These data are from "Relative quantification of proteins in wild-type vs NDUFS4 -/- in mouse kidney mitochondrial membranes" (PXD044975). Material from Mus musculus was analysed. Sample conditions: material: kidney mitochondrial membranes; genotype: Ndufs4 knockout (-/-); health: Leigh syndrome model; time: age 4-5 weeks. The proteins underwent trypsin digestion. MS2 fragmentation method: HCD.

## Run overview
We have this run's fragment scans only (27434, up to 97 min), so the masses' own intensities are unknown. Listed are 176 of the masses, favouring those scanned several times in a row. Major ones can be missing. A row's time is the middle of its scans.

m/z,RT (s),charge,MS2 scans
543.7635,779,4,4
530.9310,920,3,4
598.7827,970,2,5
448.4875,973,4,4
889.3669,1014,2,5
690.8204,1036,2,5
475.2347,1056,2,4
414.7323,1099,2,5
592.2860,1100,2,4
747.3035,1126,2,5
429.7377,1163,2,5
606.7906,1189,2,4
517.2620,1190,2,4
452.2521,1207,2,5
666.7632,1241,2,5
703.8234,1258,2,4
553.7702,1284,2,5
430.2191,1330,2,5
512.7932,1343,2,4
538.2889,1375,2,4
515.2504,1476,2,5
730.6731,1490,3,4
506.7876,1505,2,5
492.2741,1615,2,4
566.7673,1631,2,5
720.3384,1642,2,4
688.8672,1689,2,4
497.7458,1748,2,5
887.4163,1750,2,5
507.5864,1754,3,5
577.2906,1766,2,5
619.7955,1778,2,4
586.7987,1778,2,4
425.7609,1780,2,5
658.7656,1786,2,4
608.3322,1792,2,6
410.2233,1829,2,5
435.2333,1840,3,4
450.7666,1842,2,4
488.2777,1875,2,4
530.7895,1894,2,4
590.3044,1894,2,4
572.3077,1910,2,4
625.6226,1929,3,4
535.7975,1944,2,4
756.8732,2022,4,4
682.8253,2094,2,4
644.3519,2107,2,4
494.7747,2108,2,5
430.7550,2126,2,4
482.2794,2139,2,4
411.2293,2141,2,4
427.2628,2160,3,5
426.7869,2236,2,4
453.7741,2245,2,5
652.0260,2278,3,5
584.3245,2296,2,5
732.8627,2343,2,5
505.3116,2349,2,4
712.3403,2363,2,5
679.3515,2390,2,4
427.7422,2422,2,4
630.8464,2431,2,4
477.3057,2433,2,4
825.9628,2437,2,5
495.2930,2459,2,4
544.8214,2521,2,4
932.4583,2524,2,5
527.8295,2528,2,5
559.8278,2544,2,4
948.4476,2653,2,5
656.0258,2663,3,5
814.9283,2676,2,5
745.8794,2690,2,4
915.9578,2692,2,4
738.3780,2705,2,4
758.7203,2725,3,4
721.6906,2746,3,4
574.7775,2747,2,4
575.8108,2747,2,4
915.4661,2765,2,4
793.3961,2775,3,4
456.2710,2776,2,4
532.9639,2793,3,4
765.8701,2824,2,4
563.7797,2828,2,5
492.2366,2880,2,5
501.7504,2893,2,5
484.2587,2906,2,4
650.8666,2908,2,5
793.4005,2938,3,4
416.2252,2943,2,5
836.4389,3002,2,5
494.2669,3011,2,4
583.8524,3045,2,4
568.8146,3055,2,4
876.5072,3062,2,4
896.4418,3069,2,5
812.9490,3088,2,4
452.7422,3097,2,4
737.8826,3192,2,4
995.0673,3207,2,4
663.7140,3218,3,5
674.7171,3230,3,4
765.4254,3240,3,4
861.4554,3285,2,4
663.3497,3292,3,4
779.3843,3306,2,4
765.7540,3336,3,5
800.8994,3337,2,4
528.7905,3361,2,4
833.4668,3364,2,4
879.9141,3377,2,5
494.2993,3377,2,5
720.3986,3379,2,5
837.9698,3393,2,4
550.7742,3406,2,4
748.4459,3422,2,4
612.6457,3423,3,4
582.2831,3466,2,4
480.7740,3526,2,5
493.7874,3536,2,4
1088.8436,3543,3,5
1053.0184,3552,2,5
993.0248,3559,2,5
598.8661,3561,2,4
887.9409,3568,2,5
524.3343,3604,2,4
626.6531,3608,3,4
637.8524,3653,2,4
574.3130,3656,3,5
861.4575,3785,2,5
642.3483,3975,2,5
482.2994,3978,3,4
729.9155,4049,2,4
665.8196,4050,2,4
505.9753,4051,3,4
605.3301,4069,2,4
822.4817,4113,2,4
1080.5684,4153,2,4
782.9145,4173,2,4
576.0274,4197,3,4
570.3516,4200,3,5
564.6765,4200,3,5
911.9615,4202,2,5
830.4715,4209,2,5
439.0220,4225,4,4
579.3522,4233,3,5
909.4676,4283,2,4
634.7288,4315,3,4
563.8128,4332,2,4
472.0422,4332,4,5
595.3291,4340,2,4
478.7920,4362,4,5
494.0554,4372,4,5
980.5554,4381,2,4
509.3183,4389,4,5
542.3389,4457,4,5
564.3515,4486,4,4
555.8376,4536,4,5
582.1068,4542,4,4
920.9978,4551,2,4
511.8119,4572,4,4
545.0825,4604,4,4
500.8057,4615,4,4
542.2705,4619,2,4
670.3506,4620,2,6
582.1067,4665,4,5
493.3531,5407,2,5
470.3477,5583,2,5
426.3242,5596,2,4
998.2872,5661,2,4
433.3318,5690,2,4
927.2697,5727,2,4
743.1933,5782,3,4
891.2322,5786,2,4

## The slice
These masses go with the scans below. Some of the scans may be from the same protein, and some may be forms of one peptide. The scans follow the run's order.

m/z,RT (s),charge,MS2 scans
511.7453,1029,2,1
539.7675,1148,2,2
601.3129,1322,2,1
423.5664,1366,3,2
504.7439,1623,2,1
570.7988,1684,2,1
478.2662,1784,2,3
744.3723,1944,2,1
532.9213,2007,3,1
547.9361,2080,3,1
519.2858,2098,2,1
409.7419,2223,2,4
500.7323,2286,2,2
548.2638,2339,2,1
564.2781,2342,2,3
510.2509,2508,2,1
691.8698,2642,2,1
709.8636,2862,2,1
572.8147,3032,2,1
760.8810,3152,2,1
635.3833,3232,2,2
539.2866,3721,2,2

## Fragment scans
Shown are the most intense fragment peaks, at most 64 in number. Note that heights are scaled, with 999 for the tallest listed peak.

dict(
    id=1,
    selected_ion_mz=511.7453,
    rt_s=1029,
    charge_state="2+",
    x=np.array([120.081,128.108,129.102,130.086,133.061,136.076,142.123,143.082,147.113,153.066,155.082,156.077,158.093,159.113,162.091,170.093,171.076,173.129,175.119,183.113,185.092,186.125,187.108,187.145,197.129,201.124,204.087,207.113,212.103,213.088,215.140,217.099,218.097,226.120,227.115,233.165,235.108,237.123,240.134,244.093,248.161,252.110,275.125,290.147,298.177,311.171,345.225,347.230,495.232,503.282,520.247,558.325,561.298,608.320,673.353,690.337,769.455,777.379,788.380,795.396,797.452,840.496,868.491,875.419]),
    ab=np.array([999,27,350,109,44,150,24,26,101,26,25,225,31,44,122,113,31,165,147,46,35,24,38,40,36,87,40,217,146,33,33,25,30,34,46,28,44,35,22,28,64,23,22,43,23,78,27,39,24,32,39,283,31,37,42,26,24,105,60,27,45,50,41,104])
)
Ion assignments:
120.081	imm(F)
129.102	y1-H2O+
130.086	y1-NH3+
147.113	y1+
173.129	int. VT-CO
183.113	int. VT-H2O
185.092	int. DP-CO
201.124	int. VT
207.113	a2+
212.103	int. PN
213.088	int. DP
217.099	b2-H2O+
235.108	b2+
248.161	y2+
311.171	int. PNV
347.230	y3+
558.325	y5+
673.353	y6+
788.380	y7+
875.419	y8+
Top candidate: FSDDPNVTK
Estimated confidence: 99%
Alternatives: n/a
From: Apoptosis-inducing factor 1, mitochondrial (Aifm1, Q9Z0X1)

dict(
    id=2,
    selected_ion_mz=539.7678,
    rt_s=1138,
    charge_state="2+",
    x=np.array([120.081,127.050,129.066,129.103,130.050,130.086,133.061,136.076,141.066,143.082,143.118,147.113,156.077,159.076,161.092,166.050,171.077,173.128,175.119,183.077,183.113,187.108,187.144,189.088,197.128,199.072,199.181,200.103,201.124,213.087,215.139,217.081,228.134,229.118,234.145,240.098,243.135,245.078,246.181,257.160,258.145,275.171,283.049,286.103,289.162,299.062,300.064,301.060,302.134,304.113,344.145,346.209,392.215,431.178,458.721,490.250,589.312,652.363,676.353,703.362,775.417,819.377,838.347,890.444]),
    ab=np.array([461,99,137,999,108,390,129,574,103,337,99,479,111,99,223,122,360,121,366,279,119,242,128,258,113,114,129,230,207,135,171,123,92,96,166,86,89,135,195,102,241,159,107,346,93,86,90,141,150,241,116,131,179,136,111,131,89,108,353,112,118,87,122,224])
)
Ion assignments:
129.103	y1-H2O+
130.086	y1-NH3+
147.113	y1+
161.092	a2+
171.077	b2-H2O+
189.088	b2+
246.181	y2+
286.103	b3-H2O+
302.134	int. DVS
304.113	b3+
344.145	int. VDE
431.178	int. SVDE
490.250	y4+
589.312	y5+
676.353	y6+
775.417	y7+
890.444	y8+
Top candidate: STDVSVDEVK
Estimated confidence: 99%
Alternatives: n/a
From: Glutamate dehydrogenase 1, mitochondrial (Glud1, P26443)

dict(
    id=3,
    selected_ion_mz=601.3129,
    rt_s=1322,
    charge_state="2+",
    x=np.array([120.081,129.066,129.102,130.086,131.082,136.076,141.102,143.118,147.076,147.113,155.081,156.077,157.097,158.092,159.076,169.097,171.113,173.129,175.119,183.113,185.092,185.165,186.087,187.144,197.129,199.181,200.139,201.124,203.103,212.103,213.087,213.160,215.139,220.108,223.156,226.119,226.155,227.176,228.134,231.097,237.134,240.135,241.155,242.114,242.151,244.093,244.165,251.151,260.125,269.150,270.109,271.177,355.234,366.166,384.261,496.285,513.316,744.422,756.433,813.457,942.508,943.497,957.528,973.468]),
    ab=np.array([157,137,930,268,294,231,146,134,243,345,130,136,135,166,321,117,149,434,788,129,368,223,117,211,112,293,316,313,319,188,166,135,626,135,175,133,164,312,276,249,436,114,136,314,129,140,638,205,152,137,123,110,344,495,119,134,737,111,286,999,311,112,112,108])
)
Ion assignments:
131.082	a2+
158.092	y1-NH3+
159.076	b2+
175.119	y1+
242.114	b3-H2O+
244.093	int. EGG
260.125	b3+
271.177	y2-NH3+
496.285	y4-NH3+
513.316	y4+
756.433	y7+
813.457	y8+
942.508	y9+
Top candidate: SATEGGSVPQIR
Estimated confidence: 99%
Alternatives: n/a
From: Apoptosis-inducing factor 1, mitochondrial (Aifm1, Q9Z0X1)

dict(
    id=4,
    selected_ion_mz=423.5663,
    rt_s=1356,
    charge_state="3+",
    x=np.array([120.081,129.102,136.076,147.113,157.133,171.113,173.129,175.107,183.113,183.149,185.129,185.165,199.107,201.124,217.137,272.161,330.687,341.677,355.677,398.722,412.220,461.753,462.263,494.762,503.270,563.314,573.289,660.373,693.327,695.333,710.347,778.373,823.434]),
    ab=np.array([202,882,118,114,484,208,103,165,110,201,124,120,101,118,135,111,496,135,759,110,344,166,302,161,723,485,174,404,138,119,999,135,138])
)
Ion assignments:
175.107	y2+
272.161	int. VTA
355.677	b6++
412.220	b7++
461.753	b8++
503.270	b9-H2O++
573.289	b5+
693.327	b6-NH3+
710.347	b6+
823.434	b7+
Top candidate: KVETDHIVTAVG
Estimated confidence: 85%
Alternatives: n/a
From: Apoptosis-inducing factor 1, mitochondrial (Aifm1, Q9Z0X1)

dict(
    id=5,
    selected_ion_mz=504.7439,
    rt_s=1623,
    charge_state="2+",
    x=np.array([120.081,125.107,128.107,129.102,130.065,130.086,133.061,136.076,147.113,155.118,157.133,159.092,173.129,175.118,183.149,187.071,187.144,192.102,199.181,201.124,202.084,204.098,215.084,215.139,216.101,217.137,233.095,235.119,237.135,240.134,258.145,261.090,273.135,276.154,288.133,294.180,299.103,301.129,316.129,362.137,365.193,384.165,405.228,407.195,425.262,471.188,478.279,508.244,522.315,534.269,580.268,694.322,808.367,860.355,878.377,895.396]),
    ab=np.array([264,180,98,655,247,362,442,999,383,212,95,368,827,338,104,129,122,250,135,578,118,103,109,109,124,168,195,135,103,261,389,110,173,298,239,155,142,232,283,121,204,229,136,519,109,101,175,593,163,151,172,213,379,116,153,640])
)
Ion assignments:
129.102	y1-H2O+
130.086	y1-NH3+
147.113	y1+
159.092	imm(W)
173.129	a2+
201.124	b2+
258.145	y2-H2O+
276.154	y2+
362.137	int. TME
407.195	y3+
508.244	y4+
694.322	y5+
808.367	y6+
878.377	y7-NH3+
895.396	y7+
Top candidate: LSNWTMEK
Estimated confidence: 99%
Alternatives: n/a
From: Apoptosis-inducing factor 1, mitochondrial (Aifm1, Q9Z0X1)

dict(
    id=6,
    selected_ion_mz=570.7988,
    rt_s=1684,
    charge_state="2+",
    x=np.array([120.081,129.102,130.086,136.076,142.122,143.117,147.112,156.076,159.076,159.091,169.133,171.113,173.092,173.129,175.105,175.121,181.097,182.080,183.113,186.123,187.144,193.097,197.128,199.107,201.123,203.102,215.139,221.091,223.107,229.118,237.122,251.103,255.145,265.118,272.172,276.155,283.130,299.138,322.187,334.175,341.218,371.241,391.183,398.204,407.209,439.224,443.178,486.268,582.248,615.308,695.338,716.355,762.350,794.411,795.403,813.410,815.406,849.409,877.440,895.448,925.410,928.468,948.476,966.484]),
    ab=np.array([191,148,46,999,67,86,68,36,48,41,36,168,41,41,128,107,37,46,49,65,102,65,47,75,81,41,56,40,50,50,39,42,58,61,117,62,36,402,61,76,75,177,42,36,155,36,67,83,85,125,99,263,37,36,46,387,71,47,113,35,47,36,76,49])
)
Compared with scan 4, the neutral mass is about 128.09 Da lighter. Shared peaks include scan 4's y2+. Shifted by that mass: that scan's b6+ to 582.248 (b5+ here), b7+ to 695.338 (b6+ here).
Ion assignments:
175.105	y2+
201.123	a2+
229.118	b2+
439.224	b8-H2O++
582.248	b5+
695.338	b6+
794.411	b7+
877.440	b8-H2O+
895.448	b8+
948.476	b9-H2O+
966.484	b9+
Top candidate: VETDHIVTAVG
Estimated confidence: 80%
Alternatives: n/a
From: Apoptosis-inducing factor 1, mitochondrial (Aifm1, Q9Z0X1), if the peptide is right

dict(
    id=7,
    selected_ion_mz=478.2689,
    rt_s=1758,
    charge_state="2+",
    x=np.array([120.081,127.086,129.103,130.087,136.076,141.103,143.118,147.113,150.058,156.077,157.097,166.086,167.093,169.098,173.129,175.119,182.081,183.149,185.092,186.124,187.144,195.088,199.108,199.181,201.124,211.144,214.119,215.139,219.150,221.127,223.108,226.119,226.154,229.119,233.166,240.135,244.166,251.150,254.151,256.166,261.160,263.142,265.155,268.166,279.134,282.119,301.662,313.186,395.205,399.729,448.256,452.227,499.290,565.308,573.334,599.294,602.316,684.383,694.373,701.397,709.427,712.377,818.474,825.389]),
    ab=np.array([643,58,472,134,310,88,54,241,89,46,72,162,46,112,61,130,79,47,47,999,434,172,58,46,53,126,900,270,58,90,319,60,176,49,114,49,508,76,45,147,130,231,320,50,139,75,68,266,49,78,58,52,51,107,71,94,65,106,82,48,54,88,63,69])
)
Ion assignments:
120.081	imm(F)
129.103	y1-H2O+
130.087	y1-NH3+
147.113	y1+
167.093	a2+
195.088	b2+
226.154	y2-H2O+
244.166	y2+
282.119	b3+
395.205	b4+
448.256	y4+
565.308	b6+
684.383	a7+
694.373	b7-H2O+
712.377	b7+
818.474	y8+
Top candidate: HGSILGFPK
Estimated confidence: 90%
Alternatives: n/a
From: Glutamate dehydrogenase 1, mitochondrial (Glud1, P26443)

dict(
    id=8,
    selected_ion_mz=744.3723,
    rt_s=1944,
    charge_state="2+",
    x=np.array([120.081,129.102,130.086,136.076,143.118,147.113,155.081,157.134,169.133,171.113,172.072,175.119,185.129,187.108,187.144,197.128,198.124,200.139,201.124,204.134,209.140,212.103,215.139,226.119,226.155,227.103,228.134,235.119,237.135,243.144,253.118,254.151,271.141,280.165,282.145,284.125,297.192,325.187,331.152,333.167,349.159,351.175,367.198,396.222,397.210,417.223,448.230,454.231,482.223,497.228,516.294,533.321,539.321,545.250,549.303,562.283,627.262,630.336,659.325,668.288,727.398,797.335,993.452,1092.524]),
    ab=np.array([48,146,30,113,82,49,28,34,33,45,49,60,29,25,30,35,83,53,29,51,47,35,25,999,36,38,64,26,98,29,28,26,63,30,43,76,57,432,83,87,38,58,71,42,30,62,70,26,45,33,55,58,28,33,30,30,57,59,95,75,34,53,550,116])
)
Ion assignments:
129.102	y1-H2O+
130.086	y1-NH3+
136.076	imm(Y)
143.118	a2+
147.113	y1+
171.113	b2+
187.108	y2-NH3+
204.134	y2+
325.187	int. VPQ
367.198	y3+
396.222	b4+
482.223	y4+
497.228	y9++
627.262	int. PVEGED
659.325	y12++
668.288	y6+
797.335	y7+
993.452	y9+
1092.524	y10+
Top candidate: AVPQVPVEGEDYGK
Estimated confidence: 99%
Alternatives: n/a
From: Apoptosis-inducing factor 1, mitochondrial (Aifm1, Q9Z0X1)

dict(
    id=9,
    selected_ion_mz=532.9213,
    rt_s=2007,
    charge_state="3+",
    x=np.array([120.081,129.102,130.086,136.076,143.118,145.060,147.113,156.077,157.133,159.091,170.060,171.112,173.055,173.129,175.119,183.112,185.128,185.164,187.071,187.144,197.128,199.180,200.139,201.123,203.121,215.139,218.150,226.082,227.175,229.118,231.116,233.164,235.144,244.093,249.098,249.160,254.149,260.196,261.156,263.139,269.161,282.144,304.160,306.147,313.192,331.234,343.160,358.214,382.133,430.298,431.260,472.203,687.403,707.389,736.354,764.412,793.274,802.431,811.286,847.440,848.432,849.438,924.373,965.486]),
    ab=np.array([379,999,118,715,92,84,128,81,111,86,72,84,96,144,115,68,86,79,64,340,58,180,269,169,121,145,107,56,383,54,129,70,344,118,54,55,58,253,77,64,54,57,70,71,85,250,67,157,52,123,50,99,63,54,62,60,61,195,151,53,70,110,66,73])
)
Ion assignments:
145.060	a2+
173.055	b2+
260.196	y2+
331.234	y3+
430.298	y4+
793.274	b7-H2O+
811.286	b7+
924.373	b8+
Top candidate: DGEQHEDLNEVAKL
Estimated confidence: 90%
Alternatives: n/a
From: Apoptosis-inducing factor 1, mitochondrial (Aifm1, Q9Z0X1)

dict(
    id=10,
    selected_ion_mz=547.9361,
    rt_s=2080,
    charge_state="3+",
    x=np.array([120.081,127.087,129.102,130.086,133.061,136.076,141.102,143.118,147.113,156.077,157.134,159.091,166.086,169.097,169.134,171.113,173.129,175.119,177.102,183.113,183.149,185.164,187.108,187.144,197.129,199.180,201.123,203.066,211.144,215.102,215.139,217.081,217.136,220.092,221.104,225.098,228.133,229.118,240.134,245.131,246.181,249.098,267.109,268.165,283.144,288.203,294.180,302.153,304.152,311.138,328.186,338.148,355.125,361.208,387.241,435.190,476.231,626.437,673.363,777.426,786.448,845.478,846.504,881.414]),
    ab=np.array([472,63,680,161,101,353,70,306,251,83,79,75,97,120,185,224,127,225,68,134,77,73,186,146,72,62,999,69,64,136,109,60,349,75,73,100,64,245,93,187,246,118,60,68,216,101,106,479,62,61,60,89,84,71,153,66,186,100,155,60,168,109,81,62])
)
Ion assignments:
129.102	y1-H2O+
130.086	y1-NH3+
147.113	y1+
201.123	a2+
229.118	b2+
246.181	y2+
361.208	y3+
476.231	y4+
Top candidate: DLLSHEDAATLN(deam)DVK
Estimated confidence: 85%
Alternatives: n/a
From: Calcium uniporter protein, mitochondrial (Mcu, Q3UMR5)

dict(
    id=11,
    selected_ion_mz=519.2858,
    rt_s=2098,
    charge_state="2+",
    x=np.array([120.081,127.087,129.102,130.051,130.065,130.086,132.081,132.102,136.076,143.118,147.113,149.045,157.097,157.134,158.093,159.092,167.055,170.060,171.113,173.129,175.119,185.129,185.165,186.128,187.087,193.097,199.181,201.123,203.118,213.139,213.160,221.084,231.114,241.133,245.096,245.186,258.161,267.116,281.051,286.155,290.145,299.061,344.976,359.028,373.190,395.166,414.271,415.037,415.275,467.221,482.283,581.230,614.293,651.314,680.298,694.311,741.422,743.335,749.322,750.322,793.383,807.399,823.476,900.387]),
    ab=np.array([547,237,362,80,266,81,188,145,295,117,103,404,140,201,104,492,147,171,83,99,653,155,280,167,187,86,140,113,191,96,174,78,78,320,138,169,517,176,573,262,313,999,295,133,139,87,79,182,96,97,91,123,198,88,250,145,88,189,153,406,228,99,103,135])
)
Ion assignments:
129.102	a2+
132.102	y1+
157.097	b2+
245.186	y2+
680.298	b7+
793.383	b8+
Top candidate: VGEGEHAILL
Estimated confidence: 50%
Alternatives: n/a
From: Serine hydrolase BPHL (Bphl, Q8R164), if the peptide is right

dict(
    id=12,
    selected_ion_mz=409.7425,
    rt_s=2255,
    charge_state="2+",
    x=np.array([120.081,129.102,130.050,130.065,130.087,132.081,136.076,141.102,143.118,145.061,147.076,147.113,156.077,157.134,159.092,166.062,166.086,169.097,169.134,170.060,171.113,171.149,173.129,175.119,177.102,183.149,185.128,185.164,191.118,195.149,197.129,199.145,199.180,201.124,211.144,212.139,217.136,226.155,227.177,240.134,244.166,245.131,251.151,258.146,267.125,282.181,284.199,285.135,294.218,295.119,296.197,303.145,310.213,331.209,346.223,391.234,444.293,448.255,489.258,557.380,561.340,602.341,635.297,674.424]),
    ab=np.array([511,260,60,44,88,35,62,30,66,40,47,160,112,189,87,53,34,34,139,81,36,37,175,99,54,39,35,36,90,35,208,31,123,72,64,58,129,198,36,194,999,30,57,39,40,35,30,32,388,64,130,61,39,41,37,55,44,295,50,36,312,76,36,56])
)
Compared with scan 7, this peptide measures about 137.05 Da lighter. Shared peaks include that scan's y1+, y2+ and y4+. Shifted by that mass: scan 7's b3+ to 145.061 (b2+ here), b4+ to 258.146 (b3+ here).
Ion assignments:
120.081	imm(F)
129.102	y1-H2O+
130.087	y1-NH3+
143.118	int. LG-CO
145.061	b2+
147.113	y1+
171.113	int. LG
173.129	int. SI-CO
199.180	int. IL-CO
201.124	int. SI
226.155	y2-H2O+
227.177	int. IL
240.134	b3-H2O+
244.166	y2+
258.146	b3+
284.199	int. ILG
391.234	y3+
448.255	y4+
561.340	y5+
674.424	y6+
Top candidate: GSILGFPK
Estimated confidence: 99%
Alternatives: n/a
From: Glutamate dehydrogenase 1, mitochondrial (Glud1, P26443)

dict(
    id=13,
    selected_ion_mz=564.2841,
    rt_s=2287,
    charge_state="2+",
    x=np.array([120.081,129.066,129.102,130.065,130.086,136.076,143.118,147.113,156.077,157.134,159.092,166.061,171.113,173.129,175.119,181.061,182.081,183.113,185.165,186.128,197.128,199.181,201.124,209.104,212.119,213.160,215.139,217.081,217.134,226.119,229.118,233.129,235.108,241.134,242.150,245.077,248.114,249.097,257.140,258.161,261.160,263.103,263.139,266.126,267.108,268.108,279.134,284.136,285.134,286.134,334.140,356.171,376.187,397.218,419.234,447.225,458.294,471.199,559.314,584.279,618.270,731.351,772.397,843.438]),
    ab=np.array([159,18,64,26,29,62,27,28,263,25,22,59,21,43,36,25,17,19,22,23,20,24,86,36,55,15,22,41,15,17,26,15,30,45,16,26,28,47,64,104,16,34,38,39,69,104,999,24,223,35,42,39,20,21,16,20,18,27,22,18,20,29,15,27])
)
Ion assignments:
120.081	imm(F)
156.077	y1+
257.140	a2+
266.126	y2-H2O+
267.108	y2-NH3+
284.136	y2+
285.134	b2+
334.140	int. ADF
356.171	b3+
376.187	int. DFL
397.218	y3+
447.225	int. ADFL
471.199	b4+
618.270	b5+
731.351	b6+
772.397	y6+
843.438	y7+
Top candidate: FHADFLLQH
Estimated confidence: 99%
Alternatives: n/a
From: Serine hydrolase BPHL (Bphl, Q8R164)

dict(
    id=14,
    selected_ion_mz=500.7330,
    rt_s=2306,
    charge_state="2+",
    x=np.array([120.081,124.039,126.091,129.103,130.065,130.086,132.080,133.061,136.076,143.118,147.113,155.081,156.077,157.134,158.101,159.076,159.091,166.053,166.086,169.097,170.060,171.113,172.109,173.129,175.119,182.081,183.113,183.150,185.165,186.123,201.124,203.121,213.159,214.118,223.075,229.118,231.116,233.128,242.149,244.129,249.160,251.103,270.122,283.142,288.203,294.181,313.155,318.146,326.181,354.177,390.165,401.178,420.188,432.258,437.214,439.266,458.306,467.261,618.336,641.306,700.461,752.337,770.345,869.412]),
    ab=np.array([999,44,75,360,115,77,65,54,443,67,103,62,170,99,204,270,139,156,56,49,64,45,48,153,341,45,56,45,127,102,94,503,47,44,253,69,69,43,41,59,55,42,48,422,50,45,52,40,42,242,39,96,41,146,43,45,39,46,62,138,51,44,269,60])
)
Ion assignments:
120.081	imm(F)
175.119	y1+
203.121	a2+
231.116	b2+
420.188	y3-NH3+
437.214	y3+
641.306	y5+
752.337	y6-H2O+
770.345	y6+
869.412	y7+
Top candidate: MVEGFFDR
Estimated confidence: 99%
Alternatives: n/a
From: Glutamate dehydrogenase 1, mitochondrial (Glud1, P26443)

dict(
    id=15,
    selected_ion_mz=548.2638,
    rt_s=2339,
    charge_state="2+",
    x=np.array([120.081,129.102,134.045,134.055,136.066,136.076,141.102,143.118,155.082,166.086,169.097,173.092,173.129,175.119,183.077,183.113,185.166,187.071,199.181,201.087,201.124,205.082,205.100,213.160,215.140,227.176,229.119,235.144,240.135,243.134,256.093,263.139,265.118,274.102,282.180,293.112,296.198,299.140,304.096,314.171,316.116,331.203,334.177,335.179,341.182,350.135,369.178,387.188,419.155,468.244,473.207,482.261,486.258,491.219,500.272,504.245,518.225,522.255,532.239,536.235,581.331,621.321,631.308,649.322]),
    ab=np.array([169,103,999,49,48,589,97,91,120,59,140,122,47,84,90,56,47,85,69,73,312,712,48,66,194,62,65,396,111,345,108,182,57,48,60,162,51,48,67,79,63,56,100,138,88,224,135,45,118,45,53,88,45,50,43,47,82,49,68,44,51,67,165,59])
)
Ion assignments:
134.045	y1+
136.076	imm(Y)
173.092	int. EA-CO
173.129	int. SI-CO
183.077	int. EA-H2O
183.113	int. SI-H2O
187.071	y2-H2O+
199.181	int. IL-CO
201.087	int. EA
201.124	int. SI
205.082	y2+
215.140	int. LE-CO
227.176	int. IL
235.144	a2+
243.134	int. LE
256.093	int. EGS-H2O
263.139	b2+
265.118	int. YE-CO
274.102	int. EGS
293.112	int. YE
314.171	int. LEA
316.116	y3-H2O+
350.135	int. YEG
387.188	int. EGSI
518.225	b5-H2O+
536.235	b5+
621.321	a6+
631.308	b6-H2O+
649.322	b6+
Top candidate: VYEGSILEAD
Estimated confidence: 99%
Alternatives: n/a
From: Glutamate dehydrogenase 1, mitochondrial (Glud1, P26443)

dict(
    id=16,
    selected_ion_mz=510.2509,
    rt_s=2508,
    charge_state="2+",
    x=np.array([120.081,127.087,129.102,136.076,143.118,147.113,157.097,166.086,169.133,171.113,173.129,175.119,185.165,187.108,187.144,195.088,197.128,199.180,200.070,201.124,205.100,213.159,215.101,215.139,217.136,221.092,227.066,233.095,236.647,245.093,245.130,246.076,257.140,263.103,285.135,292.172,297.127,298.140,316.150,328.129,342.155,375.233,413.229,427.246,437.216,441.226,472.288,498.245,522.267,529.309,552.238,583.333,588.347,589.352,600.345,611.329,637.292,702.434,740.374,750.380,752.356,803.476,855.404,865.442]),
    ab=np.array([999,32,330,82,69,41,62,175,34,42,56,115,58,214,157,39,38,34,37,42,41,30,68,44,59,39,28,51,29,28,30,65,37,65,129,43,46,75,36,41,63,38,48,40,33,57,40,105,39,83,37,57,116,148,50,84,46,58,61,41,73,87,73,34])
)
Ion assignments:
120.081	imm(F)
129.102	a2+
157.097	b2+
166.086	y1+
263.103	y2-NH3+
342.155	int. FHG
413.229	a4+
437.216	int. HGIE
441.226	b4+
498.245	b5+
583.333	a6+
611.329	b6+
740.374	b7+
Top candidate: GVFHGIENF
Estimated confidence: 80%
Alternatives: n/a
From: Glutamate dehydrogenase 1, mitochondrial (Glud1, P26443), if the peptide is right

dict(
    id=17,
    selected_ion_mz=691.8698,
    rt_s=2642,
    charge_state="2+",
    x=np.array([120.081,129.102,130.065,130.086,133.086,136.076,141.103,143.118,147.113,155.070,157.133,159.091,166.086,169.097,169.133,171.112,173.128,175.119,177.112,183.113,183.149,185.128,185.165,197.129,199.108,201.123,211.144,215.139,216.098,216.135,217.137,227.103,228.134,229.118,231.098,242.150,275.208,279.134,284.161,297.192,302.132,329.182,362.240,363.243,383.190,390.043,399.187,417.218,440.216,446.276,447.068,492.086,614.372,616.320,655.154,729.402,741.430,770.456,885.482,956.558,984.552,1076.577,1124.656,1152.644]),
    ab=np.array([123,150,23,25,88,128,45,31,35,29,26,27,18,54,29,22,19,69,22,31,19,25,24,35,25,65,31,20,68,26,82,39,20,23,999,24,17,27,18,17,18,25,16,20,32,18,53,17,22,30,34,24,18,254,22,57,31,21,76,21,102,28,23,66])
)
Ion assignments:
120.081	imm(F)
143.118	int. IG-CO
169.097	b2-NH3+
169.133	int. VP-CO
171.112	int. IG
197.129	int. VP
201.123	int. ID-CO
229.118	int. ID
231.098	y2+
302.132	y3+
383.190	int. PGID
399.187	y4+
446.276	b4+
770.456	b8+
885.482	b9+
956.558	a10+
984.552	b10+
1152.644	b12+
Top candidate: KGFIGPGIDVPAPD
Estimated confidence: 85%
Alternatives: n/a
From: Glutamate dehydrogenase 1, mitochondrial (Glud1, P26443)

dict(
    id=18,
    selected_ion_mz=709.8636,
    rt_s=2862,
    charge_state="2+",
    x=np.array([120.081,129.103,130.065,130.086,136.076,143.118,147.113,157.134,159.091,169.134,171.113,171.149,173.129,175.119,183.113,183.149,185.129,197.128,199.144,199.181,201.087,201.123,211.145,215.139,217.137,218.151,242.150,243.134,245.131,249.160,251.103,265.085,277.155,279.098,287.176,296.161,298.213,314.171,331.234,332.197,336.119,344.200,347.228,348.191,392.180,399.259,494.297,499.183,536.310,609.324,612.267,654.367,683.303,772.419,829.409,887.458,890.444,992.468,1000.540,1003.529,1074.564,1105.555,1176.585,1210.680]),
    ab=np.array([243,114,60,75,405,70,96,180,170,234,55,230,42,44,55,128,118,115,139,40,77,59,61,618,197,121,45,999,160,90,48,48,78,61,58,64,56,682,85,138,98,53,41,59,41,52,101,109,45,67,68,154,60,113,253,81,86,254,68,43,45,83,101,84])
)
Ion assignments:
129.103	y1-H2O+
130.086	y1-NH3+
136.076	imm(Y)
147.113	y1+
157.134	int. AL-CO
185.129	int. AL
201.087	int. EA
201.123	y2-NH3+
215.139	a2+
218.151	y2+
243.134	b2+
249.160	int. LY-CO
251.103	int. YD-CO
277.155	int. LY
279.098	int. YD
296.161	b3-H2O+
314.171	b3+
331.234	y3+
336.119	int. GYD
348.191	int. ALY
392.180	int. DYL
494.297	y4+
499.183	int. YGYD
609.324	y5+
829.409	y7+
992.468	y8+
1105.555	y9+
1176.585	y10+
Top candidate: LEALYGYDYLAK
Estimated confidence: 99%
Alternatives: n/a
From: Serine hydrolase BPHL (Bphl, Q8R164)

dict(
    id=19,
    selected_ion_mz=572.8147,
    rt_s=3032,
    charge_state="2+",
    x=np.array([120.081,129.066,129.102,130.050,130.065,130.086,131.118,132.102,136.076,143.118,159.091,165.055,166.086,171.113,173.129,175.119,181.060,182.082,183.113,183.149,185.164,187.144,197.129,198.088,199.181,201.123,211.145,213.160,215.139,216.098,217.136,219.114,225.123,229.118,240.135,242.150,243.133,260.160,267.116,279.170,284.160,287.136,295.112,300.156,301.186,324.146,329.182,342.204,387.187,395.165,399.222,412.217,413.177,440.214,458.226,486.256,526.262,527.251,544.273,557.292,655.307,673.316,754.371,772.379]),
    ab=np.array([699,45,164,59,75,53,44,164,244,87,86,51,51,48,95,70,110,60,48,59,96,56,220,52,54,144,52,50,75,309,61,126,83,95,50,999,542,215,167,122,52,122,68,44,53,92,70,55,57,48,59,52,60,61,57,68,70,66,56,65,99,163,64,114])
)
Ion assignments:
132.102	y1+
198.088	b2-H2O+
216.098	b2+
242.150	y2-H2O+
243.133	y2-NH3+
260.160	y2+
287.136	b3+
300.156	int. GIE
329.182	int. ASGI
342.204	int. IEV
387.187	int. SGIE
399.222	int. GIEV
413.177	b5-H2O+
526.262	b6-H2O+
527.251	b6-NH3+
544.273	b6+
655.307	b7-H2O+
673.316	b7+
754.371	b8-H2O+
772.379	b8+
Top candidate: SQASGIEVIQL
Estimated confidence: 99%
Alternatives: n/a
From: Apoptosis-inducing factor 1, mitochondrial (Aifm1, Q9Z0X1)

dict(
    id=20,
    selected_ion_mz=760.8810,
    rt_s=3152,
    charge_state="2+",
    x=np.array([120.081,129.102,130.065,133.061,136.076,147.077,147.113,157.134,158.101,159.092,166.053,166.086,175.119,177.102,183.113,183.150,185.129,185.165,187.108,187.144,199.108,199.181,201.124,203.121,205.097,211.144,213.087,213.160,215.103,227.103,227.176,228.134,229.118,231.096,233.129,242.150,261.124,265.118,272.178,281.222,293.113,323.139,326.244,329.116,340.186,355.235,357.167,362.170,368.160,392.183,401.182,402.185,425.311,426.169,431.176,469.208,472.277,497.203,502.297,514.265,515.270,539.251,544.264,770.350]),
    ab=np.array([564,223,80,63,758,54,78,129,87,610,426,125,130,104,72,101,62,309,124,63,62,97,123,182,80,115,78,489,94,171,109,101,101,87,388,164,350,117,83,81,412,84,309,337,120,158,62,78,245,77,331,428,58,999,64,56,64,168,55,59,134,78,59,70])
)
Ion assignments:
136.076	imm(Y)
166.053	y1+
185.165	a2+
213.160	b2+
265.118	y2-CH4SO+
326.244	b3+
329.116	y2+
340.186	int. PEL
362.170	y3-CH4SO+
425.311	b4+
426.169	y3+
431.176	int. VSED
539.251	y4+
Top candidate: VLIVSEDPELPYM(ox)
Estimated confidence: 99%
Alternatives: n/a
From: Apoptosis-inducing factor 1, mitochondrial (Aifm1, Q9Z0X1)

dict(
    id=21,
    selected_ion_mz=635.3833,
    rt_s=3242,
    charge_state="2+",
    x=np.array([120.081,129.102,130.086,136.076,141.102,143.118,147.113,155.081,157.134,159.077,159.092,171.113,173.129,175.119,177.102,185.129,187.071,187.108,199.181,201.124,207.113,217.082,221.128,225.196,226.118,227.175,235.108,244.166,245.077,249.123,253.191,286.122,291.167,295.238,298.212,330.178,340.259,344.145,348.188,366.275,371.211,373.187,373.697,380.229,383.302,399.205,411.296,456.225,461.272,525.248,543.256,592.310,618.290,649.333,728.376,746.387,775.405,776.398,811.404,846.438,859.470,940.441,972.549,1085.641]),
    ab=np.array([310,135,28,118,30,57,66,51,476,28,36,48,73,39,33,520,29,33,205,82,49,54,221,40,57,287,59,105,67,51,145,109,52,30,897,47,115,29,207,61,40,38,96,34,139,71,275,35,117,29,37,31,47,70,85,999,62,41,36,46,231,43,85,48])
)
Ion assignments:
129.102	y1-H2O+
130.086	y1-NH3+
143.118	int. LG-CO
147.113	y1+
155.081	int. PG
157.134	a2+
171.113	int. LG
185.129	b2+
187.108	y2-NH3+
199.181	int. IL-CO
227.175	int. IL
286.122	int. PGM
291.167	y3+
298.212	b3+
330.178	y4-H2O+
340.259	int. ILL
348.188	y4+
373.697	y8++
383.302	a4+
399.205	int. LPGM
411.296	b4+
456.225	int. PGMLG
461.272	y5+
543.256	int. PGMLGS
592.310	y6+
649.333	y7+
728.376	y8-H2O+
746.387	y8+
859.470	y9+
972.549	y10+
1085.641	y11+
Top candidate: AILLLPGMLGSGK
Estimated confidence: 99%
Alternatives: n/a
From: Serine hydrolase BPHL (Bphl, Q8R164)

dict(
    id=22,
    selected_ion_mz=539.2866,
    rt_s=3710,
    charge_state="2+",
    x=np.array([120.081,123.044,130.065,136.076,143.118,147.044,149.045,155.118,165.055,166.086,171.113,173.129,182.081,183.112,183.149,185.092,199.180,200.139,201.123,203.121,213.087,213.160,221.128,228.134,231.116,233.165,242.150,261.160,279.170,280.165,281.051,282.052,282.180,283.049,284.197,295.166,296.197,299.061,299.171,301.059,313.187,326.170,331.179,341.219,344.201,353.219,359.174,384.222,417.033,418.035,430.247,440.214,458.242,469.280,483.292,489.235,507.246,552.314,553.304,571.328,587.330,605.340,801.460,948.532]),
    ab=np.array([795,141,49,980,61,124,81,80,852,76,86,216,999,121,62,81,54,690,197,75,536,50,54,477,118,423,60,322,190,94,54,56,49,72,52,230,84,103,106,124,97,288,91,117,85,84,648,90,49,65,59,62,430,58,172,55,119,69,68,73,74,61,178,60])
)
Ion assignments:
136.076	imm(Y)
182.081	y1+
200.139	a2+
228.134	b2+
295.166	y2+
326.170	int. IPD
331.179	a3+
344.201	int. IMV
359.174	b3+
430.247	a4+
458.242	b4+
489.235	y4-H2O+
507.246	y4+
571.328	b5+
Top candidate: NIMVIPDLY
Estimated confidence: 99%
Alternatives: n/a
From: Glutamate dehydrogenase 1, mitochondrial (Glud1, P26443)

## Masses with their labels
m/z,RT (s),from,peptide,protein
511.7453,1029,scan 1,FSDDPNVTK,Aifm1
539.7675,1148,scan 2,STDVSVDEVK,Glud1
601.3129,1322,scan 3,SATEGGSVPQIR,Aifm1
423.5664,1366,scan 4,KVETDHIVTAVG,Aifm1
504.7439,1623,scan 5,LSNWTMEK,Aifm1
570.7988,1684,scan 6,VETDHIVTAVG (uncertain),"Aifm1, if the peptide is right"
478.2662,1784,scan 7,HGSILGFPK,Glud1
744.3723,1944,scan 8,AVPQVPVEGEDYGK,Aifm1
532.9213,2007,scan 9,DGEQHEDLNEVAKL,Aifm1
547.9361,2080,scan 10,DLLSHEDAATLN(deam)DVK,Mcu
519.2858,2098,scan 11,VGEGEHAILL (uncertain),"Bphl, if the peptide is right"
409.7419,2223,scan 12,GSILGFPK,Glud1
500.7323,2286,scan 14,MVEGFFDR,Glud1
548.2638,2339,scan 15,VYEGSILEAD,Glud1
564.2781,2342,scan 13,FHADFLLQH,Bphl
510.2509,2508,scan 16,GVFHGIENF (uncertain),"Glud1, if the peptide is right"
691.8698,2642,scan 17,KGFIGPGIDVPAPD,Glud1
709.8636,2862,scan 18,LEALYGYDYLAK,Bphl
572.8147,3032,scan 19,SQASGIEVIQL,Aifm1
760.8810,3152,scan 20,VLIVSEDPELPYM(ox),Aifm1
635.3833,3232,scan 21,AILLLPGMLGSGK,Bphl
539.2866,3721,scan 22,NIMVIPDLY,Glud1

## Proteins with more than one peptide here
- Scans 1, 3, 4, 5, 8, 9, 19 and 20: 8 peptides of Apoptosis-inducing factor 1, mitochondrial (Aifm1, Q9Z0X1). These scans cover residues 115-126, 158-170, 180-188, 322-332, 347-354, 387-398, 548-561 and 593-606 of its 612 residues. Scan 6 may belong here too.
- Scans 2, 7, 12, 14, 15, 17 and 22: 7 peptides of Glutamate dehydrogenase 1, mitochondrial (Glud1, P26443). These scans cover residues 69-76, 153-162, 212-225, 355-363, 366-375 and 421-429 of its 558 residues. Scan 16 may belong here too.
- Scans 13, 18 and 21: 3 peptides of Serine hydrolase BPHL (Bphl, Q8R164). These scans cover residues 62-74, 193-204 and 250-258 of its 291 residues. Scan 11 may belong here too.